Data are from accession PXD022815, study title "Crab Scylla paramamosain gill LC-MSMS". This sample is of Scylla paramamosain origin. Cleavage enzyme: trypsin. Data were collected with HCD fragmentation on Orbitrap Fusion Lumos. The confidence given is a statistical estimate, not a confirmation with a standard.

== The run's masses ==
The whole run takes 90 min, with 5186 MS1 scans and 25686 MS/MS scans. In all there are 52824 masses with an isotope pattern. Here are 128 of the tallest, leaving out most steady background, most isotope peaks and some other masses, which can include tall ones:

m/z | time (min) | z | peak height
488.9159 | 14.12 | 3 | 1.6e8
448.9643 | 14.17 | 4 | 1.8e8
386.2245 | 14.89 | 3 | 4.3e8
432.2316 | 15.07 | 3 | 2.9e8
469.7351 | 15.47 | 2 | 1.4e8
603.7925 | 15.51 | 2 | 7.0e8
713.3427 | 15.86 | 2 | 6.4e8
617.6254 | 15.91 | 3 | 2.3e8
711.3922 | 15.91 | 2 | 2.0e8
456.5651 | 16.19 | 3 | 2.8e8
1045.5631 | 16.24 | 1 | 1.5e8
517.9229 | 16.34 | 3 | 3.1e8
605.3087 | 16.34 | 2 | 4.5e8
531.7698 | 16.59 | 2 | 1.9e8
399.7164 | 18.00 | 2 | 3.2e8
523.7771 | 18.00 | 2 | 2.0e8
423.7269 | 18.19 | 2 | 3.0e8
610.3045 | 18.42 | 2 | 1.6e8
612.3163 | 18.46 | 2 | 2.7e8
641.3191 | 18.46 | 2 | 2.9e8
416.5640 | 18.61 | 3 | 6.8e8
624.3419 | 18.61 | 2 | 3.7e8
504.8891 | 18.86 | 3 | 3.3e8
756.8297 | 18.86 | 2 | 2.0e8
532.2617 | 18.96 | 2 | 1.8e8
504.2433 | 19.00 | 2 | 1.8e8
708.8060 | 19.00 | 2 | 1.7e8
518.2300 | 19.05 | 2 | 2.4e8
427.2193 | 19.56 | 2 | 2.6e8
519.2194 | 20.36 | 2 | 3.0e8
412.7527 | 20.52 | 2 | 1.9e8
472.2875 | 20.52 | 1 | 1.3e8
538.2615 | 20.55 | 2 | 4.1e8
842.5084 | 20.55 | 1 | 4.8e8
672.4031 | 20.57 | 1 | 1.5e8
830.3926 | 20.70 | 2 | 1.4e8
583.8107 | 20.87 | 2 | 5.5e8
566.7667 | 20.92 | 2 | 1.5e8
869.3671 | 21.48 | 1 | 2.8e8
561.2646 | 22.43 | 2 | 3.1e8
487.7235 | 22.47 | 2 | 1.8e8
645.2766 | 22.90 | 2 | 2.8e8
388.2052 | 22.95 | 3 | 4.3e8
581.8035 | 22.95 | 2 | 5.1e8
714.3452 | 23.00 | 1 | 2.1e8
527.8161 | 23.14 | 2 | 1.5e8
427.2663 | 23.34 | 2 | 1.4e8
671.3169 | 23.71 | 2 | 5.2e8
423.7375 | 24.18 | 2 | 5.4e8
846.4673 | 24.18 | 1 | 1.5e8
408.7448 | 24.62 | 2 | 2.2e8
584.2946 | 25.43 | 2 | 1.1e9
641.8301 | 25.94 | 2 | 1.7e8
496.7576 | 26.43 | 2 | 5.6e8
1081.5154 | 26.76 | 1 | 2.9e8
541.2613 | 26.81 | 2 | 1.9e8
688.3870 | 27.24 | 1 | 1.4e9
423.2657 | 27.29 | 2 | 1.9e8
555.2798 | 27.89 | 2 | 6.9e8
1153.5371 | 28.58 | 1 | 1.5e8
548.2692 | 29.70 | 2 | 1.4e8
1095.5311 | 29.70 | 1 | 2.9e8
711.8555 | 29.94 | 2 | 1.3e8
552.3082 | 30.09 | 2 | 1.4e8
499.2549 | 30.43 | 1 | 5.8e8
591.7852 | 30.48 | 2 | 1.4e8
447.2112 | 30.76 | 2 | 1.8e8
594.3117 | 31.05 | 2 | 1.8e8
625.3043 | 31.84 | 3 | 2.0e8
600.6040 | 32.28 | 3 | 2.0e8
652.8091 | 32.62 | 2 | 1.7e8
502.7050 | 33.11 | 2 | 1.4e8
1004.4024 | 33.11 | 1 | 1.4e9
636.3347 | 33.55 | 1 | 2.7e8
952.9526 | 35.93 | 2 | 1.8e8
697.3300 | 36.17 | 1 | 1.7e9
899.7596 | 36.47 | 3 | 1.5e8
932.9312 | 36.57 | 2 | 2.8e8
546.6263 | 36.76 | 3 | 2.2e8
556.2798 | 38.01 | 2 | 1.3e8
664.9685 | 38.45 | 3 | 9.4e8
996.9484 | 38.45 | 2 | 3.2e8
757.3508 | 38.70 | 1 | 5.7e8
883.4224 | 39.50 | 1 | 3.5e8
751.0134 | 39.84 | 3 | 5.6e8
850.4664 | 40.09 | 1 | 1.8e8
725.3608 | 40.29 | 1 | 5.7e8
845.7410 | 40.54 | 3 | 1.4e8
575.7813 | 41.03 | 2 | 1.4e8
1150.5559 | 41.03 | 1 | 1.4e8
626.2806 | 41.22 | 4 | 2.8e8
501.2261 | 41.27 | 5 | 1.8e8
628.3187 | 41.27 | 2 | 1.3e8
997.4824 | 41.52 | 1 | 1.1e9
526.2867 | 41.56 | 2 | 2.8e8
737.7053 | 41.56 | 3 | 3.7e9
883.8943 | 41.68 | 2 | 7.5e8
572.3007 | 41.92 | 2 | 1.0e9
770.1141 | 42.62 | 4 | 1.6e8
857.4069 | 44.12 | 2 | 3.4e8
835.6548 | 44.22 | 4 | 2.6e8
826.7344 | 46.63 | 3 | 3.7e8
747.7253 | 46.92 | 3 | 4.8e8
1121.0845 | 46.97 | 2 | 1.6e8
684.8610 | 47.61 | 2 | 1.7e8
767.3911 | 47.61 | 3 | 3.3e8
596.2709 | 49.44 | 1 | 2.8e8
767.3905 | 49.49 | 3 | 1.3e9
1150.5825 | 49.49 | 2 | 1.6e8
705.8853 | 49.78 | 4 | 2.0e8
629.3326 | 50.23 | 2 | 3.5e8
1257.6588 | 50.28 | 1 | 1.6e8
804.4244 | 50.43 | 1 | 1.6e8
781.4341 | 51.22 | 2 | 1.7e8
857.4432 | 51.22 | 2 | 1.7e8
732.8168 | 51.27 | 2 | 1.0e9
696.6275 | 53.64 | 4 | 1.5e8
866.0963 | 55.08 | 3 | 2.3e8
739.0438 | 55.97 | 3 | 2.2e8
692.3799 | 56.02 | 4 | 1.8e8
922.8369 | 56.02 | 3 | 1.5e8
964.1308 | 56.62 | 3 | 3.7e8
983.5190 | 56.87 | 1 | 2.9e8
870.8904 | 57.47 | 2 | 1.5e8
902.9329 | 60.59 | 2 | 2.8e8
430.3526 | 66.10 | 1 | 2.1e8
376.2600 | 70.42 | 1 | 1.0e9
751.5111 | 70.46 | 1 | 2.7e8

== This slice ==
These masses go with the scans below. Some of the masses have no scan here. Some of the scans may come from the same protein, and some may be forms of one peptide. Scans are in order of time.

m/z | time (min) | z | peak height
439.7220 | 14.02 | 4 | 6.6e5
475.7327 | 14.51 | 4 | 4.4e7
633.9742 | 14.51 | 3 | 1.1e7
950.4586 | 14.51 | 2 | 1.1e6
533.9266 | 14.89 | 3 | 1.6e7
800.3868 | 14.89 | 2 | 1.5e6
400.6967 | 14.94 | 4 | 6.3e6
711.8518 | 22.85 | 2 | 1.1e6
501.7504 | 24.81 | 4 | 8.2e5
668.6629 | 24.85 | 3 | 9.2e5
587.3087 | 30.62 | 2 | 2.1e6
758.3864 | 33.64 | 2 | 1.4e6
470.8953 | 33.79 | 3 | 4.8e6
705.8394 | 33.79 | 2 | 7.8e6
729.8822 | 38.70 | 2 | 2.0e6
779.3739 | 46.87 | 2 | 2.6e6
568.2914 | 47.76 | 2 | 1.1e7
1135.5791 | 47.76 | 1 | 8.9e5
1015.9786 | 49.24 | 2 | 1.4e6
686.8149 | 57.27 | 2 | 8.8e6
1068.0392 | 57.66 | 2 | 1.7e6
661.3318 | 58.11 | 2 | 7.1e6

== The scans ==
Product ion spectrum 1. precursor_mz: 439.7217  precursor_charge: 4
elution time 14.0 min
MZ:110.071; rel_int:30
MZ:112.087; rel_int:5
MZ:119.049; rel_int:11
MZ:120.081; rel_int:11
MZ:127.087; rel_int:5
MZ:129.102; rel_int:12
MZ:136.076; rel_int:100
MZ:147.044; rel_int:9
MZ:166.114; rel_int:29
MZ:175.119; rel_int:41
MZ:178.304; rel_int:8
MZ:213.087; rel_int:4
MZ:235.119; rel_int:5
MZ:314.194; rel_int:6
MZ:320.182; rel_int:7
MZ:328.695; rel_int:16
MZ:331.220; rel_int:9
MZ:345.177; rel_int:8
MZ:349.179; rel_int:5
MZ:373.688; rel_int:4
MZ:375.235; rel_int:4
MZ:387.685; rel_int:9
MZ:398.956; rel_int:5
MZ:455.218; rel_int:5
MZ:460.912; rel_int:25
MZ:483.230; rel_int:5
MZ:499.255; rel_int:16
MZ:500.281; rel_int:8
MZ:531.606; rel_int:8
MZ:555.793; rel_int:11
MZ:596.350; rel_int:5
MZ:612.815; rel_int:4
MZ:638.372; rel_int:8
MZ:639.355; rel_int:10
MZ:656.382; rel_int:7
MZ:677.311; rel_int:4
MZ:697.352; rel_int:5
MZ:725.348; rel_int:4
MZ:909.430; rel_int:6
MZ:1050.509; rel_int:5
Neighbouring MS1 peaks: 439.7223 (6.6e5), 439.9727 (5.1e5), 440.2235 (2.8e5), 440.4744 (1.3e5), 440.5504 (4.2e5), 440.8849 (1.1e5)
Peak assignments:
175.119,y1
331.220,y2
166.114,y2++
656.382,y5
328.695,y5++
555.793,y9++
460.912,y11+++
499.255,y12+++
531.606,y13+++
398.956,y13++++
314.194,y2-NH3
638.372,y5-H2O
639.355,y5-NH3
320.182,y5-NH3++
213.087,int PD
235.119,int PH
483.230,int PDNR
110.071,imm H
112.087,imm R-NH3
136.076,imm Y
Interpretation: YPDNRPHGYPLDRR, 0.99

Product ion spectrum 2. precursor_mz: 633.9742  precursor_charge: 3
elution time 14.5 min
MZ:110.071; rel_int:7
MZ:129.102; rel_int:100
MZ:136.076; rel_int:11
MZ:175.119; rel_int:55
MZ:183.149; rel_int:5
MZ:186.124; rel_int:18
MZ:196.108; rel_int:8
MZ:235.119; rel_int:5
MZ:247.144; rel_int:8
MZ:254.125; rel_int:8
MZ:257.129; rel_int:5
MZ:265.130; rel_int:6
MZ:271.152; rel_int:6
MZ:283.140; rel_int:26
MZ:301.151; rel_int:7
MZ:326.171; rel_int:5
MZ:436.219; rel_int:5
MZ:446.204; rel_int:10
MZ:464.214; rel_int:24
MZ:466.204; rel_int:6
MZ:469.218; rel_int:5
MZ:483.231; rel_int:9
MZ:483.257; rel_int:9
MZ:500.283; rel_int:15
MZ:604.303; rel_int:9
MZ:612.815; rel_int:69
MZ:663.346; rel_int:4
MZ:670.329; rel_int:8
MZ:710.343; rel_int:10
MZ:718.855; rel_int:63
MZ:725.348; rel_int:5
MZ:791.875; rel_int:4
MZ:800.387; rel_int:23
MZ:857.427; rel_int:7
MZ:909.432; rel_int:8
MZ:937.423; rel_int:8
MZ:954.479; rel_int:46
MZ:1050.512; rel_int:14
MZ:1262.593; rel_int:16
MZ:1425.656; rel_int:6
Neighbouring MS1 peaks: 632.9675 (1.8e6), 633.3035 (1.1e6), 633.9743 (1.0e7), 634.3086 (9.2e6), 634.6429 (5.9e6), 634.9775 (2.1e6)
Peak assignments:
175.119,y1
500.283,y4
663.346,y5
857.427,y7
954.479,y8
612.815,y10++
670.329,y11++
718.855,y12++
800.387,y13++
301.151,b3
464.214,b4
483.257,y4-NH3
604.303,y10-NH3++
710.343,y12-NH3++
791.875,y13-NH3++
283.140,b3-H2O
446.204,b4-H2O
436.219,a4
186.124,int GK
235.119,int PH
271.152,int NR
326.171,int PLD
483.231,int PDNR
110.071,imm H
136.076,imm Y
Interpretation: DGKYPDNRPHGYPLDR, 0.99

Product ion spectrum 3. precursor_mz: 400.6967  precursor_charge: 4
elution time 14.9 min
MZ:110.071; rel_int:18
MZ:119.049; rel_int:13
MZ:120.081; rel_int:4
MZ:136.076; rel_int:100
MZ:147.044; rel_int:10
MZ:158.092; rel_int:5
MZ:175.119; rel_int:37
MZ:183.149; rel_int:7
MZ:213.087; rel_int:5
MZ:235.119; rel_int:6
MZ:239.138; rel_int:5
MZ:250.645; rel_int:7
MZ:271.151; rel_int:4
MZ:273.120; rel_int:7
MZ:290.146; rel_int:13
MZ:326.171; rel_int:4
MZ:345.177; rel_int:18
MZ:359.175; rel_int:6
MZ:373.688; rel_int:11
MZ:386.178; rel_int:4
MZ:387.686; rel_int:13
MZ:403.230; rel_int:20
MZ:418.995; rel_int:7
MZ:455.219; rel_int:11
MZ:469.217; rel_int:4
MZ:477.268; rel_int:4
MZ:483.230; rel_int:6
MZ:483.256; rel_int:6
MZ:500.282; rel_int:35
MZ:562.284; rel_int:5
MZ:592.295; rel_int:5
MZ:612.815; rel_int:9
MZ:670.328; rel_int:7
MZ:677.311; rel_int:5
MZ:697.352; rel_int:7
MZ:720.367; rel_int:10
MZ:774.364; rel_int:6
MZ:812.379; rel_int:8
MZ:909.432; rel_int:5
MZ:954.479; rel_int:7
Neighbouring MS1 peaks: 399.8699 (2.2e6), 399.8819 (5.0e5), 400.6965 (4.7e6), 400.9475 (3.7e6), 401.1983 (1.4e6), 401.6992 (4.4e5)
Relative to scan 1, this peptide measures about 156.10 Da lighter. The peaks in common include that scan's y1. Shifted by that mass, divided by the ion's charge: that scan's y5 to 500.282 (y4 here), y5++ to 250.645 (y4++ here).
Peak assignments:
175.119,y1
290.146,y2
403.230,y3
500.282,y4
250.645,y4++
720.367,y6
954.479,y8
612.815,y10++
670.328,y11++
469.217,b8++
158.092,y1-NH3
273.120,y2-NH3
483.256,y4-NH3
213.087,int PD
235.119,int PH
271.151,int NR
326.171,int PLD
386.178,int DNR
483.230,int PDNR
110.071,imm H
136.076,imm Y
Interpretation: YPDNRPHGYPLDR, 0.99

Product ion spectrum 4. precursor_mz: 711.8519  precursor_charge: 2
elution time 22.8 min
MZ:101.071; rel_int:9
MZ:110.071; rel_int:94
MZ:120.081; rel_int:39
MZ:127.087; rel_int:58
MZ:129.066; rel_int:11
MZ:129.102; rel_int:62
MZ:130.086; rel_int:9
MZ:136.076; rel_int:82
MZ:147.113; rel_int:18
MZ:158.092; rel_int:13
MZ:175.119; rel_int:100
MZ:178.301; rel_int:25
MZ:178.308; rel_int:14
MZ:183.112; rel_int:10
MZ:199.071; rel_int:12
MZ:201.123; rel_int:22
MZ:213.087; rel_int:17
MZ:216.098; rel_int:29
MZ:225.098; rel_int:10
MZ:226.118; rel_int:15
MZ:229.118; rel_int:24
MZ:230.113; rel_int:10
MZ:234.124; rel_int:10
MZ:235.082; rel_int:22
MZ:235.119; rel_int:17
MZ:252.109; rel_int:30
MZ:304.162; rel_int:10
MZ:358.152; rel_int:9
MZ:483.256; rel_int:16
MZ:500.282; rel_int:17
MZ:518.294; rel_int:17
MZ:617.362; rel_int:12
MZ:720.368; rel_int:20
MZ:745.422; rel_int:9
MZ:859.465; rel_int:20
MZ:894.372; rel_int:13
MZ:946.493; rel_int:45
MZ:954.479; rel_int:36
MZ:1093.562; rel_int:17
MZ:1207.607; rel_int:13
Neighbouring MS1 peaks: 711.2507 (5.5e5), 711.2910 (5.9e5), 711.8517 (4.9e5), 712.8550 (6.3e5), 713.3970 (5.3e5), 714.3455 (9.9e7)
Peak assignments:
175.119,y1
304.162,y2
518.294,y4
617.362,y5
745.422,y6
859.465,y7
946.493,y8
1093.562,y9
1207.607,y10
216.098,b2
158.092,y1-NH3
500.282,y4-H2O
199.071,b2-NH3
101.071,imm Q
120.081,imm F
Interpretation: TNNFSNQVTLER, 0.99

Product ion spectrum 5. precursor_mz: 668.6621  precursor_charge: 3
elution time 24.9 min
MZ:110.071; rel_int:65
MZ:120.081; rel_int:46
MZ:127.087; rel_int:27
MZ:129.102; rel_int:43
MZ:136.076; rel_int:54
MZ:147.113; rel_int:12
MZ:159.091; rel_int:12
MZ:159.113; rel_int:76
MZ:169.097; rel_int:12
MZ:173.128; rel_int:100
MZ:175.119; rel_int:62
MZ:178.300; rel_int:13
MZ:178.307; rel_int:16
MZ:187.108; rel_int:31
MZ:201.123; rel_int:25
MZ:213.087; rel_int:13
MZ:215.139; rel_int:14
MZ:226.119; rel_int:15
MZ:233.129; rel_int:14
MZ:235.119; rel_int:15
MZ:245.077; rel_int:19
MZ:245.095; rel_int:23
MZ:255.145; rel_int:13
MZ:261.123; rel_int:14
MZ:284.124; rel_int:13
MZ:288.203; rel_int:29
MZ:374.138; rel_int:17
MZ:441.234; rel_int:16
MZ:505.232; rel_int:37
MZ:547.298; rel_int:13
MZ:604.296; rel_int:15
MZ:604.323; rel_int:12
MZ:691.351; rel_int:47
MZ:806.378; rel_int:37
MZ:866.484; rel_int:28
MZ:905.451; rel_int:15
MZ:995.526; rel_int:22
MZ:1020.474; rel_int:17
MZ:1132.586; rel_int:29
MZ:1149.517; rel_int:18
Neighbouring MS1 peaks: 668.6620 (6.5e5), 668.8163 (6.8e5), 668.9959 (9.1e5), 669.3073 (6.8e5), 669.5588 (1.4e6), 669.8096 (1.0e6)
Peak assignments:
175.119,y1
288.203,y2
866.484,y7
995.526,y8
1132.586,y9
201.123,b2
505.232,b9++
173.128,a2
110.071,imm H
Interpretation: SLEDDQALHEHQIAELR, 0.90

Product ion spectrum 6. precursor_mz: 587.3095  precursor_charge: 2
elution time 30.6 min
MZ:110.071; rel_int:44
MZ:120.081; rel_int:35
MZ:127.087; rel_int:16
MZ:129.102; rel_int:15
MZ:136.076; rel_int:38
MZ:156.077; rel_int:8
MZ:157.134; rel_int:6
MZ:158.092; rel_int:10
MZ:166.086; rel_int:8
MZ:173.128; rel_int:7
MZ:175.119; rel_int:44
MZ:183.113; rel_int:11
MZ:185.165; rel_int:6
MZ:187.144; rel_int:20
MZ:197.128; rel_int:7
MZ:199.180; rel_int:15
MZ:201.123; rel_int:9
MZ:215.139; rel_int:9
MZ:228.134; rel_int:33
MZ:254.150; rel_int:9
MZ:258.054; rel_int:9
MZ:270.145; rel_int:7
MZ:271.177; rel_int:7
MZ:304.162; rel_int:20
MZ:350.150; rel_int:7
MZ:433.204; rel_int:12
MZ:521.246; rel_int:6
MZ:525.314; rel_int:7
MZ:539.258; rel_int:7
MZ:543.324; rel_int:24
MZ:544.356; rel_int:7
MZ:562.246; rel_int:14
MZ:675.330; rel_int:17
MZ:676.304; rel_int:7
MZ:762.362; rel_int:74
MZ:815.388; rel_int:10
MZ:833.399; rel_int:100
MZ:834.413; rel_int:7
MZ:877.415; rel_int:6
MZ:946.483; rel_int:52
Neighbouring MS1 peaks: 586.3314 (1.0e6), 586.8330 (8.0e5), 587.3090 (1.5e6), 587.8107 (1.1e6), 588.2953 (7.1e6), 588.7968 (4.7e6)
Peak assignments:
175.119,y1
304.162,y2
433.204,y3
562.246,y4
675.330,y5
762.362,y6
833.399,y7
946.483,y8
228.134,b3
158.092,y1-NH3
815.388,y7-H2O
173.128,int SL-CO
183.113,int SL-H2O
201.123,int SL
Interpretation: AGVLASLEEER, 0.99

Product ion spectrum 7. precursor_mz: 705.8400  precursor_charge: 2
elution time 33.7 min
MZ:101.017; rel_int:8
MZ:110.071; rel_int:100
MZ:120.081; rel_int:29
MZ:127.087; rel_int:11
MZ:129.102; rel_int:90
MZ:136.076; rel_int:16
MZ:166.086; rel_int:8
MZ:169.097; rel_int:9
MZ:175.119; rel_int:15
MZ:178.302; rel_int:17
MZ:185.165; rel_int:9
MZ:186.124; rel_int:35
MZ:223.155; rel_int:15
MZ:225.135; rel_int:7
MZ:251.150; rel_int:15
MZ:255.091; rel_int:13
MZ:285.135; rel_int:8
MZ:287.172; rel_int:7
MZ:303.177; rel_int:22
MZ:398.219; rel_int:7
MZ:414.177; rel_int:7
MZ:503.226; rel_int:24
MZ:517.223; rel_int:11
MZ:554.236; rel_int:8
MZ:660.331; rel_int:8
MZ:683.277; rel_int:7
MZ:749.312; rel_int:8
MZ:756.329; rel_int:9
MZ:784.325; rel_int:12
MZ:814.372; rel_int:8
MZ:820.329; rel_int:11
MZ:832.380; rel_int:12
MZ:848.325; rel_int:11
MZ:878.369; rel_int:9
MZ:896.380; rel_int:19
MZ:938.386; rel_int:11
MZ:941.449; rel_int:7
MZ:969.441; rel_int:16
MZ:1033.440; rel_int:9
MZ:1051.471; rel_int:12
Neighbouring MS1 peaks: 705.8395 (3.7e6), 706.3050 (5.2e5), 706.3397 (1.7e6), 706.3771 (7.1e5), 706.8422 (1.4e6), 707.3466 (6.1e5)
Peak assignments:
166.086,y1
186.124,b2
287.172,b3
749.312,b7
896.380,b8
1033.440,b9
517.223,b9++
169.097,b2-NH3
832.380,b8-CH4SO
878.369,b8-H2O
969.441,b9-CH4SO
398.219,int FHI
414.177,int EFH
110.071,imm H
120.081,imm F
Interpretation: GKTEGM(+15.99)EFHIVF, 0.99

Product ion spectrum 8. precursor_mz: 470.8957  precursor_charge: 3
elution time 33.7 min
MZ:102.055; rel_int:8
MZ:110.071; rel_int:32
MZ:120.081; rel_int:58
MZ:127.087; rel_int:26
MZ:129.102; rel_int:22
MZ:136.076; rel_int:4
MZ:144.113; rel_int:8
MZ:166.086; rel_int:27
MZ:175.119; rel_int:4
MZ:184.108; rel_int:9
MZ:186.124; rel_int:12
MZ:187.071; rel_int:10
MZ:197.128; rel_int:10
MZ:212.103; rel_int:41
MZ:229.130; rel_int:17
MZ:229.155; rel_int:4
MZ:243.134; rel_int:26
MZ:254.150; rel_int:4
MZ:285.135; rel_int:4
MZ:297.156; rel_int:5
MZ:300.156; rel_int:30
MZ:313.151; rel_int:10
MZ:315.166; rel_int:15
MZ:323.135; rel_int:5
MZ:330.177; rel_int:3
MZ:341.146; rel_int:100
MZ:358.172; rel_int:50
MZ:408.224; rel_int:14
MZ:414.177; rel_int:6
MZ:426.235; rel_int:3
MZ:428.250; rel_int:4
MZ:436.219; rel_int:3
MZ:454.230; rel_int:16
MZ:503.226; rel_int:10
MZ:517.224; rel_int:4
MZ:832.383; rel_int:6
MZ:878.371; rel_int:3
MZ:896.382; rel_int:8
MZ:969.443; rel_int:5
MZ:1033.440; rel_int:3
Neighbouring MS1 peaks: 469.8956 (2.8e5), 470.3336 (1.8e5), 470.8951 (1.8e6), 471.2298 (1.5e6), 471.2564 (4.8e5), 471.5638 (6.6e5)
The same neutral mass as scan 7, in a different charge state and at about the same time. Shared peaks include scan 7's b2, b8, b9, b9++ and y1.
Peak assignments:
166.086,y1
186.124,b2
896.382,b8
1033.440,b9
517.224,b9++
832.383,b8-CH4SO
878.371,b8-H2O
969.443,b9-CH4SO
414.177,int EFH
102.055,imm E
110.071,imm H
120.081,imm F
Interpretation: GKTEGM(+15.99)EFHIVF, 0.60; else anything else, 0.40

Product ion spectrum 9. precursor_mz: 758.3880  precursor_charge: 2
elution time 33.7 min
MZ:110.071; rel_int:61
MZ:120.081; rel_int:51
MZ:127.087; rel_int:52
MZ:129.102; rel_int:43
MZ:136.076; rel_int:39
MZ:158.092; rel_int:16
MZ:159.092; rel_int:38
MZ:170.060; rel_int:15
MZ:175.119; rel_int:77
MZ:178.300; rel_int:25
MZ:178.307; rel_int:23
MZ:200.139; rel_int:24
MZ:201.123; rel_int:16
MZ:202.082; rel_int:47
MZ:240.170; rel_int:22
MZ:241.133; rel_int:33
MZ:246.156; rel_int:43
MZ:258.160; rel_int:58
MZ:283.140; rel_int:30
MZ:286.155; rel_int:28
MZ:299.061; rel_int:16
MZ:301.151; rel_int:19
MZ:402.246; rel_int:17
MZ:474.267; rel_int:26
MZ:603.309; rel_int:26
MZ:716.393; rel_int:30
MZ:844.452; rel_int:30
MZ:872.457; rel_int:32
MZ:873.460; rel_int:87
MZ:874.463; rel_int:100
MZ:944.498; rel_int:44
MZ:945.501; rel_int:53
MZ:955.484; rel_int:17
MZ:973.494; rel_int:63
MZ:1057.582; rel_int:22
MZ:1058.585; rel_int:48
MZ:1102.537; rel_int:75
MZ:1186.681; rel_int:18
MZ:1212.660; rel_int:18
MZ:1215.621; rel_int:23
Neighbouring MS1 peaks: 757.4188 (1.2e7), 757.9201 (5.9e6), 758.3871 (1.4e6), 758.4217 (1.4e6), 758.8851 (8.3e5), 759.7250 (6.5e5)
Peak assignments:
175.119,y1
246.156,y2
474.267,y4
603.309,y5
716.393,y6
844.452,y7
973.494,y8
1102.537,y9
1215.621,y10
301.151,b3
158.092,y1-NH3
955.484,y8-H2O
283.140,b3-H2O
Interpretation: VSNLEEQLEVEAR, 0.99

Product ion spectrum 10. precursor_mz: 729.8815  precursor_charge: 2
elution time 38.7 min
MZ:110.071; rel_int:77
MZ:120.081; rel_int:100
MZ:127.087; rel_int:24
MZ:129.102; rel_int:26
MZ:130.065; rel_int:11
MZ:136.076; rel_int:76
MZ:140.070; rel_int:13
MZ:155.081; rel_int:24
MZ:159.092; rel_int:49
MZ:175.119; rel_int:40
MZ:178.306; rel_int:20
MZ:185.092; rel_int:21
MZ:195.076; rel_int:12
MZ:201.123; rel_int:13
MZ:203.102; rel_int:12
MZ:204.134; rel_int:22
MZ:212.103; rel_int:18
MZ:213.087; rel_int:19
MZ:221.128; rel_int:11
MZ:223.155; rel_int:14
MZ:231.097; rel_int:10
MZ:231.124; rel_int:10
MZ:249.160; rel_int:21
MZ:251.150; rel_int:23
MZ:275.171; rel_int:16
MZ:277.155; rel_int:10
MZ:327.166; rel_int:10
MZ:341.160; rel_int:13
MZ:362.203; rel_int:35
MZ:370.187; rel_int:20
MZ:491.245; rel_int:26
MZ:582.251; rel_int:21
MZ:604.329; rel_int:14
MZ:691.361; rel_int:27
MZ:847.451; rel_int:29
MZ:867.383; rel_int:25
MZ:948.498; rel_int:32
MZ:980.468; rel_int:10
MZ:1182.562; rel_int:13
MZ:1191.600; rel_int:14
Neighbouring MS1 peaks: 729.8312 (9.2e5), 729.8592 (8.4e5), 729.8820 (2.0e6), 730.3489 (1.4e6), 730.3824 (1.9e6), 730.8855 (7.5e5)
Peak assignments:
204.134,y2
275.171,y3
362.203,y4
491.245,y5
604.329,y6
691.361,y7
847.451,y9
948.498,y10
1191.600,y12
129.102,y1-H2O
212.103,int GPG
341.160,int PGW
159.092,imm W
Interpretation: LGPGWTGVSIESAGK, 0.99
Probable co-eluting peptide: IYTTLGIDYEDR/2 at m/z 729.86, with y1 175.119, b2 277.155, y4 582.251, y7 867.383, y8 980.468, y10 1182.562

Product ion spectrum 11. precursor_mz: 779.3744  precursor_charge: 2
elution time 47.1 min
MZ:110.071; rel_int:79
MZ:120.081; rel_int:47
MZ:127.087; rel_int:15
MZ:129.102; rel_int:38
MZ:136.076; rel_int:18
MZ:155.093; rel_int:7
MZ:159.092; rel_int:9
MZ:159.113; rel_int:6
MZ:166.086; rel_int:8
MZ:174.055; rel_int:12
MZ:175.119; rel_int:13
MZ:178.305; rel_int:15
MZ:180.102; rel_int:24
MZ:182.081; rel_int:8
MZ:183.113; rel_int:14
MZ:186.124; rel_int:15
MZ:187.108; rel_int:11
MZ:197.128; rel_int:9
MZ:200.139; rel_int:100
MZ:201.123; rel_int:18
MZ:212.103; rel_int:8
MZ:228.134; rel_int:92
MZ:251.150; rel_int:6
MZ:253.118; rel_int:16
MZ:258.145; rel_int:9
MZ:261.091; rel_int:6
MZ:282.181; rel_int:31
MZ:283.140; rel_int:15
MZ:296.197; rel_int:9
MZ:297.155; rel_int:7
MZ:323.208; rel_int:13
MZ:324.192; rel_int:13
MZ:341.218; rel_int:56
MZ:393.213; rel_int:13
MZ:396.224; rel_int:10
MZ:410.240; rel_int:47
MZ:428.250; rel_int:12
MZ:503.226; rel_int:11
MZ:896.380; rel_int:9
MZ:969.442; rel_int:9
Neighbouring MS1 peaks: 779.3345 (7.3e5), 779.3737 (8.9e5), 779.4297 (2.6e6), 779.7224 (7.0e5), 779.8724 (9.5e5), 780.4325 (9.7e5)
Peak assignments: no assignments
Interpretation: no peptide assigned

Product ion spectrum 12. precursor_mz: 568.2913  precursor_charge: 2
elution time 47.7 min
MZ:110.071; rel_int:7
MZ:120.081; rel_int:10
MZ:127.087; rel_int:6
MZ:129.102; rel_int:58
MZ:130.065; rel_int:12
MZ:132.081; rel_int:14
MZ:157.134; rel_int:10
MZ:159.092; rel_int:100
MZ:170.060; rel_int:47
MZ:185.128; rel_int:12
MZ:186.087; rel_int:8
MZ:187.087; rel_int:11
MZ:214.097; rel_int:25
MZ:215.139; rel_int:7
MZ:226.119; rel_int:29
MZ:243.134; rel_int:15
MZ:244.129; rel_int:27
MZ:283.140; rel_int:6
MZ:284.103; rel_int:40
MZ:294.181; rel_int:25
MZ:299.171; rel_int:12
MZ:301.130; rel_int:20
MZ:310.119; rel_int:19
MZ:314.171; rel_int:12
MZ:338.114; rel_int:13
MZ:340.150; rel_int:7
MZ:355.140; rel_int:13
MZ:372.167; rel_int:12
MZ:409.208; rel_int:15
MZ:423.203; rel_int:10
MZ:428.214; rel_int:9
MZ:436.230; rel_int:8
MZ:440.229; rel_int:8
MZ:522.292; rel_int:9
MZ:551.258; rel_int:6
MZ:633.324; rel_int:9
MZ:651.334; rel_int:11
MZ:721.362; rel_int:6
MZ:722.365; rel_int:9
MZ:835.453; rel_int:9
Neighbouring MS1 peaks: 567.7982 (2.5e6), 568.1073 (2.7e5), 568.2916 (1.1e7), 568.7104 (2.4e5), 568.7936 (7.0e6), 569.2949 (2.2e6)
Peak assignments:
294.181,y2
409.208,y3
522.292,y4
651.334,y5
835.453,y7
301.130,b2
372.167,b3
633.324,y5-H2O
284.103,b2-NH3
355.140,b3-NH3
157.134,int AI-CO
185.128,int AI
186.087,int NA
215.139,int IE-CO
243.134,int IE
244.129,int DK
299.171,int NAI
314.171,int AIE
428.214,int NAIE
120.081,imm F
159.092,imm W
Interpretation: WNAIELDKF, 0.99

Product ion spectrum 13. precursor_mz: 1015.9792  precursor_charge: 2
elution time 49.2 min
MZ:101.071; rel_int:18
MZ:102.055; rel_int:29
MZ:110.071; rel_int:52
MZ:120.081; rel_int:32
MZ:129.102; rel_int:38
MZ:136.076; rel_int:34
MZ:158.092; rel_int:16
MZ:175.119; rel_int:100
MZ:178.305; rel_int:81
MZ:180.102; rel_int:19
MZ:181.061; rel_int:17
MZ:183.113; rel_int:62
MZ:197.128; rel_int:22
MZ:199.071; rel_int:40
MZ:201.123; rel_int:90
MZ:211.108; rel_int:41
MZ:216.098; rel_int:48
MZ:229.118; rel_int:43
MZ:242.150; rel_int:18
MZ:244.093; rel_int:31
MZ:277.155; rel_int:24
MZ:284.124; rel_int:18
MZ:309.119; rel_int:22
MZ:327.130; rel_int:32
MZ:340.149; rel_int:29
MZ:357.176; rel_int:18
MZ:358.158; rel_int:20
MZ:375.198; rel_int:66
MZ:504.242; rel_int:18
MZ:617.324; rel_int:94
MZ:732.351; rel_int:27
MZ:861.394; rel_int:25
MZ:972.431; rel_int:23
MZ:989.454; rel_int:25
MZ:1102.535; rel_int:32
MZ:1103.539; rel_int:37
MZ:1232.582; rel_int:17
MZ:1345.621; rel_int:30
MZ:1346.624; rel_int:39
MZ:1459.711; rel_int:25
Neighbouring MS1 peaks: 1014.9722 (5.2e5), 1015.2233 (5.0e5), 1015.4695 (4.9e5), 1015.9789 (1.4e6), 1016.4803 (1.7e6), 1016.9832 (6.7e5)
Peak assignments:
175.119,y1
375.198,y3
504.242,y4
617.324,y5
732.351,y6
861.394,y7
989.454,y8
1102.535,y9
1345.621,y11
229.118,b2
358.158,b3
158.092,y1-NH3
972.431,y8-NH3
211.108,b2-H2O
340.149,b3-H2O
102.055,a1
201.123,a2
216.098,int SQ
242.150,int QL
244.093,int NE
357.176,int LNE
101.071,imm Q
1103.539,y9 isotope
1346.624,y11 isotope
Interpretation: EVESQLNELQEDLEAER, 0.99

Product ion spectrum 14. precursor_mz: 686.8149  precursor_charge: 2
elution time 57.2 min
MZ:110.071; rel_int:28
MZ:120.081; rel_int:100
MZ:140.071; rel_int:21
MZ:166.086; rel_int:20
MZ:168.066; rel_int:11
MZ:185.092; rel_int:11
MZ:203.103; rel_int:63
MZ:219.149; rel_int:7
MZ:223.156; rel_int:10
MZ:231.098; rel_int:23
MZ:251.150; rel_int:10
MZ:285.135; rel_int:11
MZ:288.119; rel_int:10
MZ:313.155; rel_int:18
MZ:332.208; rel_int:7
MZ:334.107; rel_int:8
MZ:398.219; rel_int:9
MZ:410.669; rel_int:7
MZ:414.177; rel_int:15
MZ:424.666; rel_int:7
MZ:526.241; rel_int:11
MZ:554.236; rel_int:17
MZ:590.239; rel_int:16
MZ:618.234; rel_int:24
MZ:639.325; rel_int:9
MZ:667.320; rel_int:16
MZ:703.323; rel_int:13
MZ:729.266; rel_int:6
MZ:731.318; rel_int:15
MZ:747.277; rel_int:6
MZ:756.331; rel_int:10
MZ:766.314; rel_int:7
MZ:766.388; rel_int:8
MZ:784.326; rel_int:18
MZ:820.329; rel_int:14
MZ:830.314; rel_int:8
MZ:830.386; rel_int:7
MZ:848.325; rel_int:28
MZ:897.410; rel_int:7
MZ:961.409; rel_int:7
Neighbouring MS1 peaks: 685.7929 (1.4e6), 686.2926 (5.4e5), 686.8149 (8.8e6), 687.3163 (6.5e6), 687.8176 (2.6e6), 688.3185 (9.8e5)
Peak assignments:
166.086,y1
313.155,y2
231.098,b2
288.119,b3
848.325,b7
424.666,b7++
961.409,b8
784.326,b7-CH4SO
830.314,b7-H2O
897.410,b8-CH4SO
203.103,a2
820.329,a7
223.156,int HI-CO
251.150,int HI
285.135,int FH
334.107,int EGM(+15.99)
398.219,int FHI
414.177,int EFH
110.071,imm H
120.081,imm F
Interpretation: TEGM(+15.99)EFHIVFF, 0.99

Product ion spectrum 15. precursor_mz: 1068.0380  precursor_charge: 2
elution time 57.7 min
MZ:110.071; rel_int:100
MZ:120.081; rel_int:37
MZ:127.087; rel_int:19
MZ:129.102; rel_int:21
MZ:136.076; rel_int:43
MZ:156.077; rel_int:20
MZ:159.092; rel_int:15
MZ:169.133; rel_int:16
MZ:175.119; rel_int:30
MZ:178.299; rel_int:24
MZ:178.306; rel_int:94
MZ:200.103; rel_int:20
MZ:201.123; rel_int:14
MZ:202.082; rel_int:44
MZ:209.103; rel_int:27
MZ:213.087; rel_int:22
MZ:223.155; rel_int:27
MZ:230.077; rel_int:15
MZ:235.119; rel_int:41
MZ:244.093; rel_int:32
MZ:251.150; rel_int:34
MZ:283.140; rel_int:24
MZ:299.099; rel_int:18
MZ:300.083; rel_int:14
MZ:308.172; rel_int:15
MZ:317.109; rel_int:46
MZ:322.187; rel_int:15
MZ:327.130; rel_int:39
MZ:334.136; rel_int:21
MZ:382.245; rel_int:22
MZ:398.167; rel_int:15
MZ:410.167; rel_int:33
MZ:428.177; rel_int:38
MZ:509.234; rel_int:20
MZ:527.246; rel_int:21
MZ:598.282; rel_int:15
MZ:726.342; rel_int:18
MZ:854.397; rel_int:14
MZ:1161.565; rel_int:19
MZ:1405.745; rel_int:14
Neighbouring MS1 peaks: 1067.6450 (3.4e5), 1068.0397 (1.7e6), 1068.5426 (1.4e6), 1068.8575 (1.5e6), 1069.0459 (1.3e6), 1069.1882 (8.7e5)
Peak assignments:
382.245,y3
1405.745,y13
202.082,b2
317.109,b3
299.099,b3-H2O
300.083,b3-NH3
308.172,int VAH
322.187,int AHL
327.130,int PDN
428.177,int PDNT
527.246,int PDNTV
598.282,int PDNTVA
110.071,imm H
Interpretation: SNDQATLPDNTVAQQVAHLL, 0.35; else anything else, 0.65

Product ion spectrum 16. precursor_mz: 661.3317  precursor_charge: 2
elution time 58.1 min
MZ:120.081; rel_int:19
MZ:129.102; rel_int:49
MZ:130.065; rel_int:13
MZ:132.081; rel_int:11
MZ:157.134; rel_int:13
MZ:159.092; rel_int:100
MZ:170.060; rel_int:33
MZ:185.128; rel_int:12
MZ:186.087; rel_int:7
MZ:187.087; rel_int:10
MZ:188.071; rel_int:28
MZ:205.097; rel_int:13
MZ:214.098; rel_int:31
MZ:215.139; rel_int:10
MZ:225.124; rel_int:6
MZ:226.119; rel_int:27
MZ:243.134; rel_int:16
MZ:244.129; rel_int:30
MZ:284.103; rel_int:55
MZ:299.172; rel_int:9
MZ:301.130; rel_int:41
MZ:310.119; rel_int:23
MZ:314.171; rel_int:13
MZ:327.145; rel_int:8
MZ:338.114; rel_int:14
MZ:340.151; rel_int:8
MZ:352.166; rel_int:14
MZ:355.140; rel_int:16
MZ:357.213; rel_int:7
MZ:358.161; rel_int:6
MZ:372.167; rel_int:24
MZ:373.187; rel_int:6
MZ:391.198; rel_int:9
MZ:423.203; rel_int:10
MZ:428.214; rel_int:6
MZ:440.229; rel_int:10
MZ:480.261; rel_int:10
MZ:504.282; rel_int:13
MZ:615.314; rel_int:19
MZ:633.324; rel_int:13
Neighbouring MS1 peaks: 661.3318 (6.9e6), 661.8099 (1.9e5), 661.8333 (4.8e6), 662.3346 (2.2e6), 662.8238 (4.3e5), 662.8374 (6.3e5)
Compared with scan 12, this peptide measures about 186.08 Da heavier. Recurring here: that scan's b2 and b3. Moved by the same mass: scan 12's y2 to 480.261 (y3 here).
Peak assignments:
205.097,y1
352.166,y2
480.261,y3
301.130,b2
372.167,b3
187.087,y1-H2O
284.103,b2-NH3
355.140,b3-NH3
299.172,int NAI
314.171,int AIE
340.151,int ELD-H2O
357.213,int LDK
358.161,int ELD
391.198,int DKF
428.214,int NAIE
504.282,int LDKF
120.081,imm F
159.092,imm W
Interpretation: WNAIELDKFW, 0.99

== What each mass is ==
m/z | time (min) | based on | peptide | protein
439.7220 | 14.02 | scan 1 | YPDNRPHGYPLDRR | Tyrosinase copper-binding domain-containing protein (A0AAW0T582)
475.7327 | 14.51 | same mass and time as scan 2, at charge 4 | DGKYPDNRPHGYPLDR | Tyrosinase copper-binding domain-containing protein (A0AAW0T582)
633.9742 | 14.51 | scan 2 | DGKYPDNRPHGYPLDR | Tyrosinase copper-binding domain-containing protein (A0AAW0T582)
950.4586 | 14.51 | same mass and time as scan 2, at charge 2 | DGKYPDNRPHGYPLDR | Tyrosinase copper-binding domain-containing protein (A0AAW0T582)
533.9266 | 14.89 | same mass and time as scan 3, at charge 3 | YPDNRPHGYPLDR | Tyrosinase copper-binding domain-containing protein (A0AAW0T582)
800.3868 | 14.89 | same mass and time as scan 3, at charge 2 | YPDNRPHGYPLDR | Tyrosinase copper-binding domain-containing protein (A0AAW0T582)
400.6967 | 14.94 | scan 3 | YPDNRPHGYPLDR | Tyrosinase copper-binding domain-containing protein (A0AAW0T582)
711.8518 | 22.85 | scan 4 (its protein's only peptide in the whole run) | TNNFSNQVTLER | Large ribosomal subunit protein eL22 (A0AAW0T3P3) (rests on one peptide)
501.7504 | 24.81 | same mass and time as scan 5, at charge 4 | SLEDDQALHEHQIAELR | Myosin motor domain-containing protein (A0AAW0SHC1)
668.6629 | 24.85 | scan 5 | SLEDDQALHEHQIAELR | Myosin motor domain-containing protein (A0AAW0SHC1)
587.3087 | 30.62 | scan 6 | AGVLASLEEER | Myosin motor domain-containing protein (A0AAW0SHC1)
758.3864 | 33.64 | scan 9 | VSNLEEQLEVEAR | Myosin motor domain-containing protein (A0AAW0SHC1)
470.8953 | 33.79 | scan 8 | GKTEGM(+15.99)EFHIVF (uncertain) | Tyrosinase copper-binding domain-containing protein (A0AAW0T582), if the peptide is right
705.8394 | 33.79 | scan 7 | GKTEGM(+15.99)EFHIVF | Tyrosinase copper-binding domain-containing protein (A0AAW0T582)
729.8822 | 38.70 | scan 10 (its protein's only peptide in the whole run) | LGPGWTGVSIESAGK | DnaJ homolog subfamily C member 10 (A0AAW0SR35) (rests on one peptide)
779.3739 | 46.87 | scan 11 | unknown | -
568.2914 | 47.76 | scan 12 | WNAIELDKF | Tyrosinase copper-binding domain-containing protein (A0AAW0T582)
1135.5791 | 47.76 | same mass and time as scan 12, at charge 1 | WNAIELDKF | Tyrosinase copper-binding domain-containing protein (A0AAW0T582)
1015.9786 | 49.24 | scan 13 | EVESQLNELQEDLEAER | Myosin motor domain-containing protein (A0AAW0SHC1)
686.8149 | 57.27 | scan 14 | TEGM(+15.99)EFHIVFF | Tyrosinase copper-binding domain-containing protein (A0AAW0T582)
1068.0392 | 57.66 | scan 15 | SNDQATLPDNTVAQQVAHLL (only a guess) | Myosin motor domain-containing protein (A0AAW0SHC1), if the peptide is right
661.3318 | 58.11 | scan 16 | WNAIELDKFW | Tyrosinase copper-binding domain-containing protein (A0AAW0T582)

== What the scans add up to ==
- Scans 1, 2, 3, 7, 12, 14 and 16: 7 peptides of Tyrosinase copper-binding domain-containing protein (O3P69_015363, A0AAW0T582). These scans cover residues 523-532, 596-608 and 634-650 of its 676 residues. Scan 8 may belong here too.
- Scans 5, 6, 9 and 13: 4 peptides of Myosin motor domain-containing protein (O3P69_018921, A0AAW0SHC1). These scans cover residues 432-442, 775-791, 842-858 and 1483-1495 of its 1675 residues. Scan 15 may belong here too.